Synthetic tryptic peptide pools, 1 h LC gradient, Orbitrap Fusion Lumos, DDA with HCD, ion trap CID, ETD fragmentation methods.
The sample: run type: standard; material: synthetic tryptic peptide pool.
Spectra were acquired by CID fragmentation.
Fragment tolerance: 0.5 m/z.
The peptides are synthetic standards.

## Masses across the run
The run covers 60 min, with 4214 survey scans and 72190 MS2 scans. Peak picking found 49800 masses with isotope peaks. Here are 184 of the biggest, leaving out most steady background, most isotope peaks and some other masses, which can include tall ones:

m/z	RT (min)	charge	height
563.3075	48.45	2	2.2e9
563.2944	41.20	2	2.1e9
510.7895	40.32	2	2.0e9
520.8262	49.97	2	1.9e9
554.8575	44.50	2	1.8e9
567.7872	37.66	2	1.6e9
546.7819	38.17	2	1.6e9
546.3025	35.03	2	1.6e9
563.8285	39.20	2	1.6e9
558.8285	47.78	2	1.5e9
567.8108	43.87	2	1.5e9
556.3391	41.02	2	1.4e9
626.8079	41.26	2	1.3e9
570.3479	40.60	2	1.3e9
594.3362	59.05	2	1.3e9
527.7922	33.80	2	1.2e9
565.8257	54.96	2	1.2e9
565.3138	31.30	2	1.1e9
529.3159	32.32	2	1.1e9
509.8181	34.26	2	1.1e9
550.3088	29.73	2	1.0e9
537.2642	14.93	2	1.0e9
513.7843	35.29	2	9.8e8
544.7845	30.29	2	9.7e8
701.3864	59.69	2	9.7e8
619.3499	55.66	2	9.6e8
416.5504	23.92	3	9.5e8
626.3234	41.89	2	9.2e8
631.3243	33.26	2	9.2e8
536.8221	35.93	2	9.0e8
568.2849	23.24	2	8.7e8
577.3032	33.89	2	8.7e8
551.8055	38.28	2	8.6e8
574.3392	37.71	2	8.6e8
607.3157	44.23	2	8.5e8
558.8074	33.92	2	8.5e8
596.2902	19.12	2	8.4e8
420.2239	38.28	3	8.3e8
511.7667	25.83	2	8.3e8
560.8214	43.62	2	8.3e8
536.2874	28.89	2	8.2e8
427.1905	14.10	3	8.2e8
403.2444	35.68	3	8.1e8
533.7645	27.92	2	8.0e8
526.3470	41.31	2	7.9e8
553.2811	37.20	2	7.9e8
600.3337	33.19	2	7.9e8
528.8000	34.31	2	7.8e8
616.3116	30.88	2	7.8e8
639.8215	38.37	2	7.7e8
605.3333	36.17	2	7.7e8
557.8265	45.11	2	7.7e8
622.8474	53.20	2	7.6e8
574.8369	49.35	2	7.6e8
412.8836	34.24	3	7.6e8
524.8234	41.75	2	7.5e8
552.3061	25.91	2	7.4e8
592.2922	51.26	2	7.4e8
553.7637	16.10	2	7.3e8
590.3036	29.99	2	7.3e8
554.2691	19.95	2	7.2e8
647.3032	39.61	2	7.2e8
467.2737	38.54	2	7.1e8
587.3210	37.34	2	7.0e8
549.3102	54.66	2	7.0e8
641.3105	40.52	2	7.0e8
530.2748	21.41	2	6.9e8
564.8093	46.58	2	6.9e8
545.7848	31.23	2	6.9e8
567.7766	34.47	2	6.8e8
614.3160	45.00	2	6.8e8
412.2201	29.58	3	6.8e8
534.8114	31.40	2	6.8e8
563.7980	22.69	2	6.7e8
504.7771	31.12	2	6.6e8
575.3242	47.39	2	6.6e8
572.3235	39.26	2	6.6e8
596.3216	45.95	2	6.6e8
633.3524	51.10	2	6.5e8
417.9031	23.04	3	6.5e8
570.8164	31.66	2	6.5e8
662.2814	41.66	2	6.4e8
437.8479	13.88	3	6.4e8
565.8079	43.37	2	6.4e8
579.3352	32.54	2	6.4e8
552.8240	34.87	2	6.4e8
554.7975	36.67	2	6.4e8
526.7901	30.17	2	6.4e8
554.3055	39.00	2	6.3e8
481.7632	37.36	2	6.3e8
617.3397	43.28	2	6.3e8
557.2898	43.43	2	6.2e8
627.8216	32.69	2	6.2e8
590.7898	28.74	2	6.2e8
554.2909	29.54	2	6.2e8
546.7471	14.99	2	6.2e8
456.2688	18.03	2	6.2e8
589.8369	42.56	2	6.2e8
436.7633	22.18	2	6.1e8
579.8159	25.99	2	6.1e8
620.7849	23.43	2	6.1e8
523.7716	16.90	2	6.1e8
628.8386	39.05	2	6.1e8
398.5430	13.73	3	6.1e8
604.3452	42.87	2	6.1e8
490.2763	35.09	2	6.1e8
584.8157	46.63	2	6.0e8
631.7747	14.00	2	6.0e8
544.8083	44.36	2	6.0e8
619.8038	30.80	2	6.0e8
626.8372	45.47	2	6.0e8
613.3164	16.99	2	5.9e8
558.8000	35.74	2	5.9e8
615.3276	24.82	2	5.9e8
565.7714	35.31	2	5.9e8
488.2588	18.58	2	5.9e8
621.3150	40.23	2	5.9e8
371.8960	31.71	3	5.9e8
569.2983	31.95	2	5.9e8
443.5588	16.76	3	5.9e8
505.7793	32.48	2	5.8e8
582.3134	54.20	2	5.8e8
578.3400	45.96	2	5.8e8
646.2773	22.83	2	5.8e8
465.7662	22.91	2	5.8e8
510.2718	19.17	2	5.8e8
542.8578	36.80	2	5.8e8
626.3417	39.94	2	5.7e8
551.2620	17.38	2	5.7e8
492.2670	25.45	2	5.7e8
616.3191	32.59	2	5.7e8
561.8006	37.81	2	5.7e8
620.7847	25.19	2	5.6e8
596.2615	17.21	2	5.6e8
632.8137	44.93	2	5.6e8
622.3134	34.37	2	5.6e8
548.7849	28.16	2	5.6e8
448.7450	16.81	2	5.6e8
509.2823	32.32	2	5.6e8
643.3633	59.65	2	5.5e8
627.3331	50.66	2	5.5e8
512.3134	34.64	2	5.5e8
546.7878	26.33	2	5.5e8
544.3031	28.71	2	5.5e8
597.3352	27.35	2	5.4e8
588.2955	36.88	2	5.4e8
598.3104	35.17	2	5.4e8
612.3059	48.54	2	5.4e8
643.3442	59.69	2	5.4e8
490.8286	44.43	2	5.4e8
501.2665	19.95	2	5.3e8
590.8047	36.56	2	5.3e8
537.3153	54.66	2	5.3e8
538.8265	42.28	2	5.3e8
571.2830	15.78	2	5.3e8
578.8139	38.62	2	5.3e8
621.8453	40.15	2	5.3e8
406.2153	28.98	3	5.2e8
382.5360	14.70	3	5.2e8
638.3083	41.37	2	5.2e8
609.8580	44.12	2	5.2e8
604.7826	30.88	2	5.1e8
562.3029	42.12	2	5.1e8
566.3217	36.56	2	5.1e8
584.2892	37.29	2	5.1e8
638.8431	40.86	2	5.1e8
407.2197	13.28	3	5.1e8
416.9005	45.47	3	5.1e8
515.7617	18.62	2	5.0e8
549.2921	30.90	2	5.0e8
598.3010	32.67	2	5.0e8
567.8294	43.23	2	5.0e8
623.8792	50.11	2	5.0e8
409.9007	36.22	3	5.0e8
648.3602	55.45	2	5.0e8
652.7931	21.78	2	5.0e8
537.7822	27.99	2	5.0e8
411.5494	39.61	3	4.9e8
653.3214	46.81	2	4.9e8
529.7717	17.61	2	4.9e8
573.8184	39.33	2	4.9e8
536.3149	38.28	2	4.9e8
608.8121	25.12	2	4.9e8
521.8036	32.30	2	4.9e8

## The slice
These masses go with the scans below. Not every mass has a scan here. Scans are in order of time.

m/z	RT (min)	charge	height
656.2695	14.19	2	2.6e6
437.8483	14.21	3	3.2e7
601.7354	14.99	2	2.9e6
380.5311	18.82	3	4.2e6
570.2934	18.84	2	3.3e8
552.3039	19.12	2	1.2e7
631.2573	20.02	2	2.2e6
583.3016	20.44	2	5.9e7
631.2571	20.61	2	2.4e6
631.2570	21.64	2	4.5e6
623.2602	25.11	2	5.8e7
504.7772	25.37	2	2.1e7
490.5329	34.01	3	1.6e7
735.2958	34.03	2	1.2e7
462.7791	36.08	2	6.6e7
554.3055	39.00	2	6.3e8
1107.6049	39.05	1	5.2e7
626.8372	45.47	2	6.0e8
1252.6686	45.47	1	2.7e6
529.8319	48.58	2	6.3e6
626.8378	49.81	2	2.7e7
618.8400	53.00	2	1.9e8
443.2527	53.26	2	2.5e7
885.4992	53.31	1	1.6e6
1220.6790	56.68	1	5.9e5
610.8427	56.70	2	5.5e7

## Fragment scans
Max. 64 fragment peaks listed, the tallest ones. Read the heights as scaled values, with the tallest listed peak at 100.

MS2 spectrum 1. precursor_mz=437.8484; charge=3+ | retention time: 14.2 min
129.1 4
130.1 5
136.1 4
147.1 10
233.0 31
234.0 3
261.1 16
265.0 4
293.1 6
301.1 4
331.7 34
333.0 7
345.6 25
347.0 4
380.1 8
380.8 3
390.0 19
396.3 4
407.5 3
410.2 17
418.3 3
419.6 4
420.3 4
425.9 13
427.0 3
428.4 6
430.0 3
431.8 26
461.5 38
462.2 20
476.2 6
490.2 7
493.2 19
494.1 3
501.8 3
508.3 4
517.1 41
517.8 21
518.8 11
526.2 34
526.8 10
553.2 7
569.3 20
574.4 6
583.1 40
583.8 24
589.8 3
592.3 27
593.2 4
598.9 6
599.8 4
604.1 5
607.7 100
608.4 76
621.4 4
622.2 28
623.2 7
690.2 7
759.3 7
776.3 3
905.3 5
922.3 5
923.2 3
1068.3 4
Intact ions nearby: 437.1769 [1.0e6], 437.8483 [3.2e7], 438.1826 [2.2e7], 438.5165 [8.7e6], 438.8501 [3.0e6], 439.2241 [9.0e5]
Peptide call: PYEYHEC[+57.0215]GEK
Match confidence: good
Not ruled out: nothing close
Assignments: 129.1 [y1-H2O] | 136.1 [immonium Y] | 147.1 [y1] | 233.0 [a2] | 261.1 [b2] | 333.0 [y3] | 345.6 [b5^2] | 380.1 [y6^2] | 390.0 [b3] | 410.2 [b6^2] | 431.8 [parent-H2O^3] | 461.5 [y7^2] | 476.2 [y4-NH3] | 490.2 [b7^2] | 493.2 [y4] | 494.1 [y4 isotope] | 517.1 [y8-H2O^2] | 526.2 [y8^2] | 553.2 [b4] | 583.1 [b9^2] | 604.1 [y5-H2O] | 607.7 [y9^2] | 622.2 [y5] | 623.2 [y5 isotope] | 690.2 [b5] | 759.3 [y6] | 905.3 [y7-NH3] | 922.3 [y7] | 923.2 [y7 isotope]

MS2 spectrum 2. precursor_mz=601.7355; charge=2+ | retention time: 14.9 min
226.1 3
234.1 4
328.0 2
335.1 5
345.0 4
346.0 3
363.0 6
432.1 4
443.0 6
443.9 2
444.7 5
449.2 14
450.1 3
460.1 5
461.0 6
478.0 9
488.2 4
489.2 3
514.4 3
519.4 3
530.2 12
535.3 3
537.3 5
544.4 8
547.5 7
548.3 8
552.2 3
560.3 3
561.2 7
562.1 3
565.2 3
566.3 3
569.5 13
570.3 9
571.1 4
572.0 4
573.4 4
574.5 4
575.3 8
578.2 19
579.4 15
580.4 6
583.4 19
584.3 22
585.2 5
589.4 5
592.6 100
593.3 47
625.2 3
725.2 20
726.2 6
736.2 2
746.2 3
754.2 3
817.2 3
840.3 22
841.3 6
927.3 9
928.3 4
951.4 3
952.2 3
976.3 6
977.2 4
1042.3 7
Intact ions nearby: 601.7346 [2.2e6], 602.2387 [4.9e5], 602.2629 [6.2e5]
Peptide call: C[+57.0215]N[+0.9840]SDFENTSK
Match confidence: firm
Not ruled out: nothing close
Assignments: 234.1 [y2] | 345.0 [b3-H2O] | 363.0 [b3] | 432.1 [y4-NH3] | 449.2 [y4] | 460.1 [b4-H2O] | 461.0 [b4-NH3] | 478.0 [b4] | 560.3 [y5-H2O] | 561.2 [y5-NH3] | 578.2 [y5] | 592.6 [parent-H2O^2] | 625.2 [b5] | 725.2 [y6] | 736.2 [b6-H2O] | 754.2 [b6] | 840.3 [y7] | 841.3 [y7 isotope] | 927.3 [y8] | 928.3 [y8 isotope] | 1042.3 [y9]

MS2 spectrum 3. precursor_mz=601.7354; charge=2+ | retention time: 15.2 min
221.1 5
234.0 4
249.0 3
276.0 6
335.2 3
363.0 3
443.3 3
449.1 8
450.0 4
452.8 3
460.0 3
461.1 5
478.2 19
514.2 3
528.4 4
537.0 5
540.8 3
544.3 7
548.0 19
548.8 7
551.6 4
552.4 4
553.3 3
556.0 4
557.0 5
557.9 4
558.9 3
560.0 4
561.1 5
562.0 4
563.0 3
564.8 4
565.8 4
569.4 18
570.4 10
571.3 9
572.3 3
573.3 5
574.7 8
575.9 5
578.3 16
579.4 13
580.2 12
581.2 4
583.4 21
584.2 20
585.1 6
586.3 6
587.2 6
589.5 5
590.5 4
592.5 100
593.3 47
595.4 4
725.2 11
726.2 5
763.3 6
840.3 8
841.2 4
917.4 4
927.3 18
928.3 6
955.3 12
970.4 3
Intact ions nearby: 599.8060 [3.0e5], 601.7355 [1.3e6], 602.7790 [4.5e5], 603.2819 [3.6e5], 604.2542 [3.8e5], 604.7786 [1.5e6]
Same precursor as scan 2 and at about the same time. Shared peaks include that scan's b3, b4, y2, y4, y5, y6, y7 and y8.
Peptide call: C[+57.0215]N[+0.9840]SDFENTSK
Match confidence: firm
Not ruled out: nothing close
Assignments: 234.0 [y2] | 276.0 [b2] | 335.2 [y3] | 363.0 [b3] | 449.1 [y4] | 460.0 [b4-H2O] | 478.2 [b4] | 561.1 [y5-NH3] | 578.3 [y5] | 592.5 [parent-H2O^2] | 725.2 [y6] | 840.3 [y7] | 841.2 [y7 isotope] | 927.3 [y8] | 928.3 [y8 isotope]

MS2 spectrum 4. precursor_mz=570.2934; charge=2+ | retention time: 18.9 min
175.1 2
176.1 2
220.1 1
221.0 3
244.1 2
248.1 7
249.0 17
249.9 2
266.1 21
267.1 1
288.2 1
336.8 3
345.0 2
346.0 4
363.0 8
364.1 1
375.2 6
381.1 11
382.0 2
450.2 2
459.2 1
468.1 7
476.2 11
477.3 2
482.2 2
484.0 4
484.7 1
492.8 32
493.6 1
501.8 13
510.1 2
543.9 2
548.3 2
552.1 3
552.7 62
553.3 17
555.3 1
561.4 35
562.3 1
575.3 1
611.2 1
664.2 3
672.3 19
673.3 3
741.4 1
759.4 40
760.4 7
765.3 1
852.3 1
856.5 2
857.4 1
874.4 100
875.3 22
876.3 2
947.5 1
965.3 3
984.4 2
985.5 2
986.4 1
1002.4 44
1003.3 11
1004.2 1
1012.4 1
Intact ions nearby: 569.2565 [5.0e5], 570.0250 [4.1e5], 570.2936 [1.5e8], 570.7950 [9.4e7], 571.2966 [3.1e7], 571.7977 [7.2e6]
Peptide call: HQDSPVTSLR
Match confidence: firm
Not ruled out: nothing close
Assignments: 248.1 [b2-H2O] | 249.0 [b2-NH3] | 266.1 [b2] | 336.8 [y6^2] | 363.0 [b3-H2O] | 375.2 [y3] | 381.1 [b3] | 382.0 [b3 isotope] | 450.2 [b4-H2O] | 468.1 [b4] | 476.2 [y4] | 477.3 [y4 isotope] | 492.8 [y9-H2O^2] | 501.8 [y9^2] | 561.4 [parent-H2O^2] | 664.2 [b6] | 672.3 [y6] | 673.3 [y6 isotope] | 759.4 [y7] | 760.4 [y7 isotope] | 765.3 [b7] | 856.5 [y8-H2O] | 874.4 [y8] | 875.3 [y8 isotope] | 965.3 [b9] | 984.4 [y9-H2O] | 985.5 [y9-NH3] | 986.4 [y9-NH3 isotope] | 1002.4 [y9] | 1003.3 [y9 isotope]

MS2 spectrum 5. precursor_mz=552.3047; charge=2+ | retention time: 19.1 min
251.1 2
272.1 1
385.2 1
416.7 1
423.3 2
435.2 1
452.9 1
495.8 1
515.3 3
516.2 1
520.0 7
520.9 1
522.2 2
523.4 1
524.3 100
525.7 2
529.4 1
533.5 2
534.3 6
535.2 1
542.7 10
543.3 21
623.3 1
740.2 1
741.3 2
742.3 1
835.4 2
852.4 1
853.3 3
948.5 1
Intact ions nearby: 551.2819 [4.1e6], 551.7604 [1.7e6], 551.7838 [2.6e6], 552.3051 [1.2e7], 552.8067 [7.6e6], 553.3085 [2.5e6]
Peptide call: none found

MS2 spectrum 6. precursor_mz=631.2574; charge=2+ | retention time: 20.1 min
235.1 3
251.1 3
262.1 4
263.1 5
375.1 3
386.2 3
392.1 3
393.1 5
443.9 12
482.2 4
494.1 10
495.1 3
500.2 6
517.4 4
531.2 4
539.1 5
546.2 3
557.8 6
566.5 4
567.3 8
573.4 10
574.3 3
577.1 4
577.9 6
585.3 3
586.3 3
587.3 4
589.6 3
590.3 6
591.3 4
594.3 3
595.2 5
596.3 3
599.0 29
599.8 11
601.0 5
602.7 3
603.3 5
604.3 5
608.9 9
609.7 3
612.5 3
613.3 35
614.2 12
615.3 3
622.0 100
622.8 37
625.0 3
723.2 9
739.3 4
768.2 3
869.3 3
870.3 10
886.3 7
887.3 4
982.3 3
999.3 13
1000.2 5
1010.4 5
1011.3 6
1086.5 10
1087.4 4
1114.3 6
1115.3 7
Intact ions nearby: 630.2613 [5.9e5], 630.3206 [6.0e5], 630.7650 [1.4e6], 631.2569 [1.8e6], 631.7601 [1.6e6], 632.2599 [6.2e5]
Peptide call: FDEM[+15.9949]TQTMDK
Match confidence: firm
Not ruled out: nothing close
Assignments: 235.1 [a2] | 262.1 [y2] | 263.1 [b2] | 392.1 [b3] | 393.1 [y3] | 494.1 [y4] | 495.1 [y4 isotope] | 539.1 [b4] | 622.0 [parent-H2O^2] | 723.2 [y6] | 768.2 [b6] | 869.3 [b7] | 870.3 [y7] | 999.3 [y8] | 1114.3 [y9] | 1115.3 [b9]

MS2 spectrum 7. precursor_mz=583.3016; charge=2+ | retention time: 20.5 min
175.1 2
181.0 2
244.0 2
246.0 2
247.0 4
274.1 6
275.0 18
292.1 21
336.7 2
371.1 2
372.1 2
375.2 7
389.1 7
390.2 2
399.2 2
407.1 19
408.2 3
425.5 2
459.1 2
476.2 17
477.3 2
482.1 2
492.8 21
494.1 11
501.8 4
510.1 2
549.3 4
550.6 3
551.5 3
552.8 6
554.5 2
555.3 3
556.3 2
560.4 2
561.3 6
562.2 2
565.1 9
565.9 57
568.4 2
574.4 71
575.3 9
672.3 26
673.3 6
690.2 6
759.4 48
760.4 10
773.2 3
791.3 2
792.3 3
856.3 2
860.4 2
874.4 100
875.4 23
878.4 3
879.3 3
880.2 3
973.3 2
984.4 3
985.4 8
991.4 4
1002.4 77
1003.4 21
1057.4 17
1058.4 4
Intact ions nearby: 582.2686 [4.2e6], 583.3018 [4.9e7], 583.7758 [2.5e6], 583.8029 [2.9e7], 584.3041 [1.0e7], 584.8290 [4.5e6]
Relative to scan 4, the neutral mass is about 26.02 Da heavier. Shared peaks include that scan's y3, y4, y6, y7, y8, y9 and y9^2. Moved by the same mass: that scan's b2 to 292.1, b3 to 407.1, b4 to 494.1, b6 to 690.2, b7 to 791.3.
Peptide call: [+26.0157]-HQDSPVTSLR
Match confidence: fair
Not ruled out: nothing close
Assignments: 175.1 [y1] | 274.1 [b2-H2O] | 275.0 [b2-NH3] | 292.1 [b2] | 375.2 [y3] | 389.1 [b3-H2O] | 407.1 [b3] | 408.2 [b3 isotope] | 459.1 [y4-NH3] | 476.2 [y4] | 477.3 [y4 isotope] | 492.8 [y9-H2O^2] | 494.1 [b4] | 501.8 [y9^2] | 574.4 [parent-H2O^2] | 575.3 [y5] | 672.3 [y6] | 690.2 [b6] | 759.4 [y7] | 760.4 [y7 isotope] | 791.3 [b7] | 856.3 [y8-H2O] | 860.4 [b8-H2O] | 874.4 [y8] | 875.4 [y8 isotope] | 878.4 [b8] | 973.3 [b9-H2O] | 984.4 [y9-H2O] | 985.4 [y9-NH3] | 991.4 [b9] | 1002.4 [y9] | 1003.4 [y9 isotope]

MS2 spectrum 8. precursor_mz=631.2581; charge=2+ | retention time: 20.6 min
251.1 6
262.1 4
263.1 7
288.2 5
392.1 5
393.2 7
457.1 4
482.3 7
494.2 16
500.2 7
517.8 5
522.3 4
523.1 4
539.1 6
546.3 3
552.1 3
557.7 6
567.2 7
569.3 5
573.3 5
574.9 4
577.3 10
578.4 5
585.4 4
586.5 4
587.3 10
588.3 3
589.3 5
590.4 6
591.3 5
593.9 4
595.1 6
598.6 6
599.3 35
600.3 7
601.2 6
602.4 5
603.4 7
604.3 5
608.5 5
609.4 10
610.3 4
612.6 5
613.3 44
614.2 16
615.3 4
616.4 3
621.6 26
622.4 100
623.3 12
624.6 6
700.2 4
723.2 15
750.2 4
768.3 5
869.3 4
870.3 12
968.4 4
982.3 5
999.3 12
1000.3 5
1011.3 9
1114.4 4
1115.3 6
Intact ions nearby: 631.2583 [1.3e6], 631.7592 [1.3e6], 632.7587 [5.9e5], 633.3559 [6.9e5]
The same precursor as scan 6. The peaks in common include that scan's b9, y2, y3, y4, y6, y7, y8 and y9.
Peptide call: FDEM[+15.9949]TQTMDK
Match confidence: firm
Not ruled out: nothing close
Assignments: 262.1 [y2] | 263.1 [b2] | 392.1 [b3] | 393.2 [y3] | 494.2 [y4] | 500.2 [y8^2] | 539.1 [b4] | 557.7 [y9^2] | 723.2 [y6] | 750.2 [b6-H2O] | 768.3 [b6] | 869.3 [b7] | 870.3 [y7] | 999.3 [y8] | 1114.4 [y9] | 1115.3 [b9]

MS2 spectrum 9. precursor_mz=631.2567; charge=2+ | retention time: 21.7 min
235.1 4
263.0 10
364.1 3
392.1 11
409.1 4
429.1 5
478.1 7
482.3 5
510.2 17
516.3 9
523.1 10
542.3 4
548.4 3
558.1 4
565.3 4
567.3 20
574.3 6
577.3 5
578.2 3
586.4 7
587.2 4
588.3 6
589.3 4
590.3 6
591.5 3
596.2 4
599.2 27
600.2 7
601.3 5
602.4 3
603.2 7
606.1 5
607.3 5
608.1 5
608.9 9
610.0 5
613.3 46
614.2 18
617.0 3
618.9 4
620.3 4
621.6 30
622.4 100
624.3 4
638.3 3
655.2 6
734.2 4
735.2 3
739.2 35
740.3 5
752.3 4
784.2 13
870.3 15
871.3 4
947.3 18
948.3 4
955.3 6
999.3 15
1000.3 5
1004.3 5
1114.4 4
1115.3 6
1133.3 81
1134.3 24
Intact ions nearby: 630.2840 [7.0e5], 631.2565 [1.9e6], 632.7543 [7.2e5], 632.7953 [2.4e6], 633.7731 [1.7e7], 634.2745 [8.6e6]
Same precursor as scan 6, but 2 min later. A modification may sit on another residue here, which would move the fragments between the two sites. Shared peaks include that scan's b2, b3, b9, y7, y8 and y9.
Peptide call: FDEMTQTM[+15.9949]DK
Match confidence: firm
Not ruled out: nothing close
Assignments: 235.1 [a2] | 263.0 [b2] | 364.1 [a3] | 392.1 [b3] | 409.1 [y3] | 510.2 [y4] | 523.1 [b4] | 596.2 [a5] | 606.1 [b5-H2O] | 620.3 [y5-H2O] | 622.4 [parent-H2O^2] | 638.3 [y5] | 734.2 [b6-H2O] | 739.2 [y6] | 740.3 [y6 isotope] | 752.3 [b6] | 870.3 [y7] | 871.3 [y7 isotope] | 999.3 [y8] | 1000.3 [b8] | 1114.4 [y9] | 1115.3 [b9]

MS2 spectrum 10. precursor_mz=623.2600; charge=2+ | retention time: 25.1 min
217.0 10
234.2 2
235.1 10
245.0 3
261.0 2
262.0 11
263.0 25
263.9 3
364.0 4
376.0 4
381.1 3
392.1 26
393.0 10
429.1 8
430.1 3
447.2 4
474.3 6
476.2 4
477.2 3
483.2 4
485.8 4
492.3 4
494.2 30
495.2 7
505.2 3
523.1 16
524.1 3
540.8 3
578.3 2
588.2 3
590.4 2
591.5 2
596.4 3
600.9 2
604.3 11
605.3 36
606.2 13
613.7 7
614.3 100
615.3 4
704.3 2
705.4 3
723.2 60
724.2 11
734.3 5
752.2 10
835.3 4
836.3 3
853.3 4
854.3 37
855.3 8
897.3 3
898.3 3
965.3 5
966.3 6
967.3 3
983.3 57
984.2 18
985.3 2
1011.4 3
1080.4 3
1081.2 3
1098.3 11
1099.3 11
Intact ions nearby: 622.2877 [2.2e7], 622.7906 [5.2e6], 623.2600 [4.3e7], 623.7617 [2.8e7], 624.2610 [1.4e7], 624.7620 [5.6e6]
Relative to scan 9, the neutral mass is about 15.99 Da lighter. Shared peaks include that scan's b2, b3, b4 and b6. Moved by the same mass: scan 9's b9 to 1099.3, y4 to 494.2, y6 to 723.2, y7 to 854.3, y8 to 983.3.
Peptide call: FDEMTQTMDK
Match confidence: firm
Not ruled out: nothing close
Assignments: 235.1 [a2] | 262.0 [y2] | 263.0 [b2] | 364.0 [a3] | 376.0 [y3-NH3] | 392.1 [b3] | 476.2 [y4-H2O] | 492.3 [y8^2] | 494.2 [y4] | 505.2 [b4-H2O] | 523.1 [b4] | 524.1 [b4 isotope] | 614.3 [parent-H2O^2] | 723.2 [y6] | 724.2 [y6 isotope] | 734.3 [b6-H2O] | 752.2 [b6] | 835.3 [b7-H2O] | 853.3 [b7] | 854.3 [y7] | 855.3 [y7 isotope] | 965.3 [y8-H2O] | 983.3 [y8] | 1080.4 [y9-H2O] | 1098.3 [y9] | 1099.3 [b9]

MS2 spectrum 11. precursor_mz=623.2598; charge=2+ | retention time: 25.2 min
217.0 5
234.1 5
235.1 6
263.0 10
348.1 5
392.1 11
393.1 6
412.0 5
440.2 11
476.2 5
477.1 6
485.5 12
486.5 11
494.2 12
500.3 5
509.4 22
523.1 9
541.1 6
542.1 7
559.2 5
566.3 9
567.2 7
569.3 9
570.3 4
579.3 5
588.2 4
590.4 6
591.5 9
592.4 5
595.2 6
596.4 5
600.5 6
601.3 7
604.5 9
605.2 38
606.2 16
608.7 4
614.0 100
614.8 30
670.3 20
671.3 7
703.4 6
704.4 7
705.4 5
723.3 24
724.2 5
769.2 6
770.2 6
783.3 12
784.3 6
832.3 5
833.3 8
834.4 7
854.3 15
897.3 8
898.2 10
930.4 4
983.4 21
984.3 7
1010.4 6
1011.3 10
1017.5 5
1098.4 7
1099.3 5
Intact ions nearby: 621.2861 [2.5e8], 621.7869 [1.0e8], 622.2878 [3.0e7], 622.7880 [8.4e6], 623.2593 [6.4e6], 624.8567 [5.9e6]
Same precursor as scan 10 and at about the same time. Recurring here: scan 10's b3, b4, b9, y4, y6, y7, y8 and y9.
Peptide call: FDEMTQTMDK
Match confidence: firm
Not ruled out: nothing close
Assignments: 235.1 [a2] | 263.0 [b2] | 392.1 [b3] | 393.1 [y3] | 476.2 [y4-H2O] | 477.1 [y4-NH3] | 494.2 [y4] | 523.1 [b4] | 605.2 [y5-NH3] | 614.0 [parent-H2O^2] | 723.3 [y6] | 854.3 [y7] | 983.4 [y8] | 984.3 [b8] | 1098.4 [y9] | 1099.3 [b9]

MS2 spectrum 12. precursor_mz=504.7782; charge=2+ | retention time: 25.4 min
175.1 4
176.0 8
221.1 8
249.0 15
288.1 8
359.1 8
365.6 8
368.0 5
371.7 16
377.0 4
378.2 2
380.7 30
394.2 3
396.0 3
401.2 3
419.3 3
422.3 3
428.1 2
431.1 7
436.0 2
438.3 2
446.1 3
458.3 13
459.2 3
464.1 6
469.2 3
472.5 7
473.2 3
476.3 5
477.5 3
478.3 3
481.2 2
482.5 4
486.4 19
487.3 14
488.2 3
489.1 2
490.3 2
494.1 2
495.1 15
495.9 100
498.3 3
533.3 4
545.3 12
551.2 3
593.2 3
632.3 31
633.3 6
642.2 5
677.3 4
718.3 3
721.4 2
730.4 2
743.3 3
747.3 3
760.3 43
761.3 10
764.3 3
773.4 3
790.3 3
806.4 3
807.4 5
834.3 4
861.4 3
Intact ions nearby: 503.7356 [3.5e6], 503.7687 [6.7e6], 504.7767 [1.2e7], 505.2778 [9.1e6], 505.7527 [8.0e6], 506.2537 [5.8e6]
Peptide call: FTQSSGLIR
Match confidence: firm
Not ruled out: nothing close
Assignments: 175.1 [y1] | 221.1 [a2] | 249.0 [b2] | 288.1 [y2] | 359.1 [b3-H2O] | 371.7 [y7-H2O^2] | 377.0 [b3] | 380.7 [y7^2] | 401.2 [y3] | 446.1 [b4-H2O] | 458.3 [y4] | 459.2 [y4 isotope] | 464.1 [b4] | 495.9 [parent-H2O^2] | 533.3 [b5-H2O] | 545.3 [y5] | 551.2 [b5] | 632.3 [y6] | 633.3 [y6 isotope] | 721.4 [b7] | 743.3 [y7-NH3] | 760.3 [y7] | 761.3 [y7 isotope] | 806.4 [a8] | 834.3 [b8] | 861.4 [y8]

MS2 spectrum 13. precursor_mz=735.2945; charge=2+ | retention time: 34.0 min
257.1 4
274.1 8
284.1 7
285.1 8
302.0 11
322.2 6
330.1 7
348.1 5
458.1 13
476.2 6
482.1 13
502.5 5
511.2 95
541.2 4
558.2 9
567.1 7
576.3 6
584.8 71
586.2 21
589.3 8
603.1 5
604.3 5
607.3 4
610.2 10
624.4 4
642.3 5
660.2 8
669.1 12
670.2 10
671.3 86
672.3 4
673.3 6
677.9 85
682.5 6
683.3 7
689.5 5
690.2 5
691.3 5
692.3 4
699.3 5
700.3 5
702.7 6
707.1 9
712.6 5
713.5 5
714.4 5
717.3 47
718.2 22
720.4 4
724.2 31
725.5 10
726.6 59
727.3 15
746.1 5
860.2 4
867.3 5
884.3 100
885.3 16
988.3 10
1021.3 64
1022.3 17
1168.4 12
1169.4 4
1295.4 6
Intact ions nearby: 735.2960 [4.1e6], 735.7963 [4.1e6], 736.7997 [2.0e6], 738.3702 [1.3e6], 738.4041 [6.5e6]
Peptide call: DWFHC[+57.0215]NQC[+57.0215]FR
Match confidence: firm
Not ruled out: nothing close
Assignments: 274.1 [a2] | 284.1 [b2-H2O] | 302.0 [b2] | 322.2 [y2] | 482.1 [y3] | 511.2 [y7^2] | 558.2 [a4] | 584.8 [y8^2] | 586.2 [b4] | 610.2 [y4] | 677.9 [y9^2] | 707.1 [y5-NH3] | 724.2 [y5] | 726.6 [parent-H2O^2] | 727.3 [parent-NH3^2] | 746.1 [b5] | 860.2 [b6] | 867.3 [y6-NH3] | 884.3 [y6] | 885.3 [y6 isotope] | 988.3 [b7] | 1021.3 [y7] | 1022.3 [y7 isotope] | 1168.4 [y8] | 1169.4 [y8 isotope] | 1295.4 [b9]

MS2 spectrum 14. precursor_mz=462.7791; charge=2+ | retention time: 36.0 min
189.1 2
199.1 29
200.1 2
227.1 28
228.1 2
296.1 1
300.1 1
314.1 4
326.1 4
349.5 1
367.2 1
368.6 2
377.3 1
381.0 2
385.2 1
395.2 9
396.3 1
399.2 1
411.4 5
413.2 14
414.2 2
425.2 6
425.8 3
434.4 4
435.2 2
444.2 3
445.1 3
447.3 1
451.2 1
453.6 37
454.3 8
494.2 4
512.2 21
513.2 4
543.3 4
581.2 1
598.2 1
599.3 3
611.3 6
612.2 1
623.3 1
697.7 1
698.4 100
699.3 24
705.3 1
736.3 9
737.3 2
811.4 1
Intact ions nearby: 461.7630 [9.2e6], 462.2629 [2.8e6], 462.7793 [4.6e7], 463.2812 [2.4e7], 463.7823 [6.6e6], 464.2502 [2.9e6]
Peptide call: LISVVSHLG
Match confidence: fair
Not ruled out: LISVVSHIG (speculative)
Leucine and isoleucine cannot be told apart here.
Assignments, assuming the first: 189.1 [y2] | 199.1 [a2] | 227.1 [b2] | 314.1 [b3] | 326.1 [y3] | 395.2 [b4-H2O] | 396.3 [b4-H2O isotope] | 413.2 [y4 or b4] | 425.2 [b8^2] | 453.6 [parent-H2O^2] | 512.2 [y5] | 513.2 [y5 isotope] | 599.3 [b6] | 611.3 [y6] | 612.2 [y6 isotope] | 698.4 [y7] | 699.3 [y7 isotope] | 736.3 [b7] | 737.3 [b7 isotope]

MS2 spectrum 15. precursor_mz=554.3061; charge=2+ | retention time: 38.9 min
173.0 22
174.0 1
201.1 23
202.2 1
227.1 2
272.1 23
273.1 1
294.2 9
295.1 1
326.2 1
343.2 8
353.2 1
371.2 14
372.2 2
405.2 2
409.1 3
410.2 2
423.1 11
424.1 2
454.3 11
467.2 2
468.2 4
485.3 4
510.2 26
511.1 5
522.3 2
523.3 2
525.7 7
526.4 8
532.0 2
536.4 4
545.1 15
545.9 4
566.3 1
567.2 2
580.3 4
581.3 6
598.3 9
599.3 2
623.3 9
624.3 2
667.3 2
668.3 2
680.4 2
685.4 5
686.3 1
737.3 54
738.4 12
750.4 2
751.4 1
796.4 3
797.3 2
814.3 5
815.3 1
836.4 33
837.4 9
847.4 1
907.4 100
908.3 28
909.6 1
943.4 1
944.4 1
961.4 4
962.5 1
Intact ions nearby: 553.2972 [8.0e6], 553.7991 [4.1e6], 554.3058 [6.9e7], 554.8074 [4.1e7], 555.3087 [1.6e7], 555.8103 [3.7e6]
Peptide call: SLAVNISEFK
Match confidence: firm
Not ruled out: nothing close
Assignments: 173.0 [a2] | 201.1 [b2] | 272.1 [b3] | 294.2 [y2] | 343.2 [a4] | 371.2 [b4] | 372.2 [b4 isotope] | 405.2 [y3-H2O] | 423.1 [y3] | 424.1 [y3 isotope] | 454.3 [y8^2] | 468.2 [b5-NH3] | 485.3 [b5] | 510.2 [y4] | 511.1 [y4 isotope] | 545.1 [parent-H2O^2] | 580.3 [b6-H2O] | 581.3 [b6-NH3] | 598.3 [b6] | 599.3 [b6 isotope] | 623.3 [y5] | 624.3 [y5 isotope] | 668.3 [b7-NH3] | 685.4 [b7] | 686.3 [b7 isotope] | 737.3 [y6] | 738.4 [y6 isotope] | 796.4 [b8-H2O] | 814.3 [b8] | 815.3 [b8 isotope] | 836.4 [y7] | 837.4 [y7 isotope] | 907.4 [y8] | 908.3 [y8 isotope] | 961.4 [b9] | 962.5 [b9 isotope]

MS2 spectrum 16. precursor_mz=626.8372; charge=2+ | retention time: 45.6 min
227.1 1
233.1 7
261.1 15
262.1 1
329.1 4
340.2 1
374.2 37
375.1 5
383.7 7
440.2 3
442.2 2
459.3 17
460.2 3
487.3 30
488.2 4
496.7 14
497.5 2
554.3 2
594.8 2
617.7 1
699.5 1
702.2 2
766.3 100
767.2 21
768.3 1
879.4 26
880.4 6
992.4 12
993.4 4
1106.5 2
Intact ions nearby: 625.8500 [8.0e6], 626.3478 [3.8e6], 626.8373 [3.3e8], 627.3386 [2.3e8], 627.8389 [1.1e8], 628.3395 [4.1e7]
Peptide call: FLLLPDM[+15.9949]M[+15.9949]IK
Match confidence: firm
Not ruled out: nothing close
Assignments: 233.1 [a2] | 261.1 [b2] | 374.2 [b3] | 375.1 [b3 isotope] | 383.7 [y6^2] | 440.2 [y7^2] | 459.3 [a4] | 487.3 [b4] | 488.2 [b4 isotope] | 496.7 [y8^2] | 554.3 [y4] | 766.3 [y6] | 767.2 [y6 isotope] | 879.4 [y7] | 880.4 [y7 isotope] | 992.4 [y8] | 993.4 [b8] | 1106.5 [b9]

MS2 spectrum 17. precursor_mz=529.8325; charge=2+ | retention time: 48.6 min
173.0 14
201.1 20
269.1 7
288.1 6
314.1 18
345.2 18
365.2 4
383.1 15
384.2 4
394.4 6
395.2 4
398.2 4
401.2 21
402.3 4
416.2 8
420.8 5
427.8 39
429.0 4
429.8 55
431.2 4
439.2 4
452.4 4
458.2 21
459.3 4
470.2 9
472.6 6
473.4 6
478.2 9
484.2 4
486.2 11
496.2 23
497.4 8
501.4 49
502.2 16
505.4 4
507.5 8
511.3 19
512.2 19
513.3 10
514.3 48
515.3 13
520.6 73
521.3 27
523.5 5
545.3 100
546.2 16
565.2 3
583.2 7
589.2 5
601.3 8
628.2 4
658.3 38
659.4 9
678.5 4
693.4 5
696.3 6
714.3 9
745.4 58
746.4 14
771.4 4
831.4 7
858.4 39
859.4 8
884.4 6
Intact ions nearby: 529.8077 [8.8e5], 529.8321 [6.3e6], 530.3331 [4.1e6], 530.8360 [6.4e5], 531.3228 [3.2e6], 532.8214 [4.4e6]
Peptide call: LSLSKELLR
Match confidence: fair
Not ruled out: LLSSKELLR (speculative); SLSAVAGKVVK (speculative)
Assignments, assuming the first: 173.0 [a2] | 201.1 [b2] | 288.1 [y2] | 314.1 [b3] | 383.1 [b4-H2O or y3-H2O] | 401.2 [y3] | 402.3 [y3 isotope] | 429.8 [y7^2] | 511.3 [b5-H2O] | 520.6 [parent-H2O^2] | 658.3 [y5 or b6] | 745.4 [y6] | 746.4 [y6 isotope] | 771.4 [b7] | 858.4 [y7] | 859.4 [y7 isotope] | 884.4 [b8]

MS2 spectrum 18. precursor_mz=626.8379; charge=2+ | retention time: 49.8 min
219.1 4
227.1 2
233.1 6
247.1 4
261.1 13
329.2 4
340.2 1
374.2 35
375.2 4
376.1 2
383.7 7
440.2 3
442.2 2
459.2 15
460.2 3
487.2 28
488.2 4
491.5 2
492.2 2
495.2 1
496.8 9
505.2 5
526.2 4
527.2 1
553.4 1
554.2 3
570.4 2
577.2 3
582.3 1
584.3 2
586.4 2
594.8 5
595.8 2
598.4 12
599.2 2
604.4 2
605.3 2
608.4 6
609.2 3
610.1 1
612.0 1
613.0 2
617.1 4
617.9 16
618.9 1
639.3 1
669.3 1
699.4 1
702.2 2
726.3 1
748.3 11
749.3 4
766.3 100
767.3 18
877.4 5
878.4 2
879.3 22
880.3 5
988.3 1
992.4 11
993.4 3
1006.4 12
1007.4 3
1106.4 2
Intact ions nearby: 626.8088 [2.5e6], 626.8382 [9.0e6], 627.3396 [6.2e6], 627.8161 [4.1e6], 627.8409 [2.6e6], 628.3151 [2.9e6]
The same precursor as scan 16, but 4 min later. The peaks in common include scan 16's b9, y4, y6, y6^2, y7, y7^2, y8 and y8^2.
Peptide call: FLLLPDM[+15.9949]M[+15.9949]IK
Match confidence: firm
Not ruled out: nothing close
Assignments: 233.1 [a2] | 261.1 [b2] | 374.2 [b3] | 375.2 [b3 isotope] | 383.7 [y6^2] | 440.2 [y7^2] | 459.2 [a4] | 487.2 [b4] | 488.2 [b4 isotope] | 496.8 [y8^2] | 554.2 [y4] | 584.3 [b5] | 617.9 [parent-H2O^2] | 699.4 [b6] | 748.3 [y6-H2O] | 766.3 [y6] | 767.3 [y6 isotope] | 879.3 [y7] | 880.3 [y7 isotope] | 992.4 [y8] | 993.4 [b8] | 1106.4 [b9]

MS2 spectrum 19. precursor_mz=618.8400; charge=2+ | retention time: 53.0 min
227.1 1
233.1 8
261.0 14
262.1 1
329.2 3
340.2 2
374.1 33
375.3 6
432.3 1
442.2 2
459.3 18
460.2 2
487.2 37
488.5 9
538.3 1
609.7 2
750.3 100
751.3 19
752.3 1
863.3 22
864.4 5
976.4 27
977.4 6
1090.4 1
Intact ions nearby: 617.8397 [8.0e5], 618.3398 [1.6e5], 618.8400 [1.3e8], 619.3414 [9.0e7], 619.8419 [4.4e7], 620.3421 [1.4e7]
Against scan 16, this peptide measures about 15.99 Da lighter. Recurring here: that scan's b2, b3 and b4. Moved by the same mass: scan 16's b8 to 977.4, b9 to 1090.4, y4 to 538.3, y6 to 750.3, y7 to 863.3.
Peptide call: FLLLPDM[+15.9949]MIK
Match confidence: tentative
Not ruled out: FLLLPDMM[+15.9949]IK (tentative)
Localization is not certain.
Assignments, assuming the first: 233.1 [a2] | 261.0 [b2] | 374.1 [b3] | 375.3 [b3 isotope] | 459.3 [a4] | 487.2 [b4] | 538.3 [y4] | 609.7 [parent-H2O^2] | 750.3 [y6] | 751.3 [y6 isotope] | 863.3 [y7] | 864.4 [y7 isotope] | 976.4 [y8] | 977.4 [b8] | 1090.4 [b9]

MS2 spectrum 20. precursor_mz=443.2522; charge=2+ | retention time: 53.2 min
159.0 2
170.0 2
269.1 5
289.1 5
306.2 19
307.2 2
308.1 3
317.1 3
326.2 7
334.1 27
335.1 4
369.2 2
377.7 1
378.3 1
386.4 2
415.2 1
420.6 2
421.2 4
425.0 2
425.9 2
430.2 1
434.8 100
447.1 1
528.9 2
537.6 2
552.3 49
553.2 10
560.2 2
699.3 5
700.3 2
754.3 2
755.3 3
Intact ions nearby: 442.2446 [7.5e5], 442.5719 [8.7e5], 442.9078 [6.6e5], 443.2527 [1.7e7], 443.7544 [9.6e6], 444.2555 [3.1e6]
Peptide call: WFILGHL
Match confidence: firm
Not ruled out: nothing close
Assignments: 269.1 [y2] | 306.2 [a2] | 308.1 [y3-H2O] | 317.1 [b2-NH3] | 326.2 [y3] | 334.1 [b2] | 421.2 [y4-H2O] | 552.3 [y5] | 553.2 [y5 isotope] | 560.2 [b4] | 699.3 [y6] | 700.3 [y6 isotope] | 754.3 [b6]

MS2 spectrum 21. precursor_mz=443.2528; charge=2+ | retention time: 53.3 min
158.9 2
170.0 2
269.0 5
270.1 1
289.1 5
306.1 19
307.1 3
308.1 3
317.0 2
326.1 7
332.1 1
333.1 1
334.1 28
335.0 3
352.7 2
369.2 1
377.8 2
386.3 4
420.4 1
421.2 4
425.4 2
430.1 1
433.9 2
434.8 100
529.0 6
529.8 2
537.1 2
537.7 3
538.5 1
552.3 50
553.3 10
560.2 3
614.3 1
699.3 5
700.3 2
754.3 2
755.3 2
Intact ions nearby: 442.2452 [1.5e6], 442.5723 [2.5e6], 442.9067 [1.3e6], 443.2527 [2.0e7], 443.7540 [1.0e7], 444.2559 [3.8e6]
Same precursor as scan 20 and at about the same time. The peaks in common include that scan's b2, b4, b6, y2, y3, y5 and y6.
Peptide call: WFILGHL
Match confidence: firm
Not ruled out: nothing close
Assignments: 269.0 [y2] | 306.1 [a2] | 308.1 [y3-H2O] | 317.0 [b2-NH3] | 326.1 [y3] | 334.1 [b2] | 421.2 [y4-H2O] | 552.3 [y5] | 553.3 [y5 isotope] | 560.2 [b4] | 699.3 [y6] | 700.3 [y6 isotope] | 754.3 [b6]

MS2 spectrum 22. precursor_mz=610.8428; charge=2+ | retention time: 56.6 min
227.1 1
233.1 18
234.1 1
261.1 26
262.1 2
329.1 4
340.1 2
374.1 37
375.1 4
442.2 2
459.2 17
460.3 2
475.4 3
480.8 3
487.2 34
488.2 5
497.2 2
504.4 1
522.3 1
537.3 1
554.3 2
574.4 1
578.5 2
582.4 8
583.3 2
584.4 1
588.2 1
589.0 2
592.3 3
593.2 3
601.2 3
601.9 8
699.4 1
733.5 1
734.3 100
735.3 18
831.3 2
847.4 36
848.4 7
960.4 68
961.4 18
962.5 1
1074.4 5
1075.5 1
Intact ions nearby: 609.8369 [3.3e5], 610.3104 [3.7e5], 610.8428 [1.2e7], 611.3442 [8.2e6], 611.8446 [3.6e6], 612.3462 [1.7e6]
Against scan 16, this peptide measures about 31.99 Da lighter. Shared peaks include scan 16's b2, b3 and b4. Moved by the same mass, divided by the ion's charge: that scan's b9 to 1074.4, y6 to 734.3, y7 to 847.4, y8 to 960.4, y8^2 to 480.8.
Peptide call: FLLLPDMMIK
Match confidence: firm
Not ruled out: nothing close
Assignments: 233.1 [a2] | 261.1 [b2] | 374.1 [b3] | 375.1 [b3 isotope] | 459.2 [a4] | 480.8 [y8^2] | 487.2 [b4] | 488.2 [b4 isotope] | 601.9 [parent-H2O^2] | 734.3 [y6] | 735.3 [y6 isotope] | 847.4 [y7] | 848.4 [y7 isotope] | 960.4 [y8] | 1074.4 [b9] | 1075.5 [b9 isotope]

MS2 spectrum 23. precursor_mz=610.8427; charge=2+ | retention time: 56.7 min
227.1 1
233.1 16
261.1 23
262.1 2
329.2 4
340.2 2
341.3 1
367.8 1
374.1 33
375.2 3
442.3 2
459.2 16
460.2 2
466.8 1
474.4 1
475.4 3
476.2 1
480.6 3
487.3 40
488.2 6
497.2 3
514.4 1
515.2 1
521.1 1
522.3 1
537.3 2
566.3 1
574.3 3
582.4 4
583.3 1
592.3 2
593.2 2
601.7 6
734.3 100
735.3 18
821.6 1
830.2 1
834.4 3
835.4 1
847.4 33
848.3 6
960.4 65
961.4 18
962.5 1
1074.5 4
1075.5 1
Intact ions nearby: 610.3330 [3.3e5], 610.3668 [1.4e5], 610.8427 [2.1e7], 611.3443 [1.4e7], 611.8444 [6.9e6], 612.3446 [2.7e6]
The same precursor as scan 22 and at about the same time. Recurring here: that scan's b2, b3, b4, b9, y6, y7, y8 and y8^2.
Peptide call: FLLLPDMMIK
Match confidence: firm
Not ruled out: nothing close
Assignments: 233.1 [a2] | 261.1 [b2] | 374.1 [b3] | 375.2 [b3 isotope] | 459.2 [a4] | 480.6 [y8^2] | 487.3 [b4] | 488.2 [b4 isotope] | 537.3 [y9^2] | 566.3 [b5-H2O] | 601.7 [parent-H2O^2] | 734.3 [y6] | 735.3 [y6 isotope] | 847.4 [y7] | 848.3 [y7 isotope] | 960.4 [y8] | 961.4 [b8] | 962.5 [b8 isotope] | 1074.5 [b9] | 1075.5 [b9 isotope]

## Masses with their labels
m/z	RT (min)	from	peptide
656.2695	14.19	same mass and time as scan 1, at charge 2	PYEYHEC[+57.0215]GEK
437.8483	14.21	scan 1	PYEYHEC[+57.0215]GEK
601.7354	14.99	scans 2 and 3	C[+57.0215]N[+0.9840]SDFENTSK
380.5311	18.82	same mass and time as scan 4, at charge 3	HQDSPVTSLR
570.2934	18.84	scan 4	HQDSPVTSLR
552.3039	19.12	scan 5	no label
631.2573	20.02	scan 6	FDEM[+15.9949]TQTMDK
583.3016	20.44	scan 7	[+26.0157]-HQDSPVTSLR (uncertain)
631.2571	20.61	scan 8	FDEM[+15.9949]TQTMDK
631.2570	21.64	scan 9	FDEMTQTM[+15.9949]DK
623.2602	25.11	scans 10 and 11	FDEMTQTMDK
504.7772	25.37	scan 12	FTQSSGLIR
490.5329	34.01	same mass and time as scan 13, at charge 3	DWFHC[+57.0215]NQC[+57.0215]FR
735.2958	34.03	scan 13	DWFHC[+57.0215]NQC[+57.0215]FR
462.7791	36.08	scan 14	LISVVSHLG (I or L uncertain)
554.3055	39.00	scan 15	SLAVNISEFK
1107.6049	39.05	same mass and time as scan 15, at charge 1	SLAVNISEFK
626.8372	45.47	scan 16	FLLLPDM[+15.9949]M[+15.9949]IK
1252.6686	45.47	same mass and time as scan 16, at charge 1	FLLLPDM[+15.9949]M[+15.9949]IK
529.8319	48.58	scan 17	LSLSKELLR (uncertain)
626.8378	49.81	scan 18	FLLLPDM[+15.9949]M[+15.9949]IK
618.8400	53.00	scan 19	FLLLPDM[+15.9949]MIK (site uncertain)
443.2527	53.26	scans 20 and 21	WFILGHL
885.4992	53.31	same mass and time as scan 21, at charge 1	WFILGHL
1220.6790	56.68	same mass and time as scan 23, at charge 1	FLLLPDMMIK
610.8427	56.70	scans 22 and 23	FLLLPDMMIK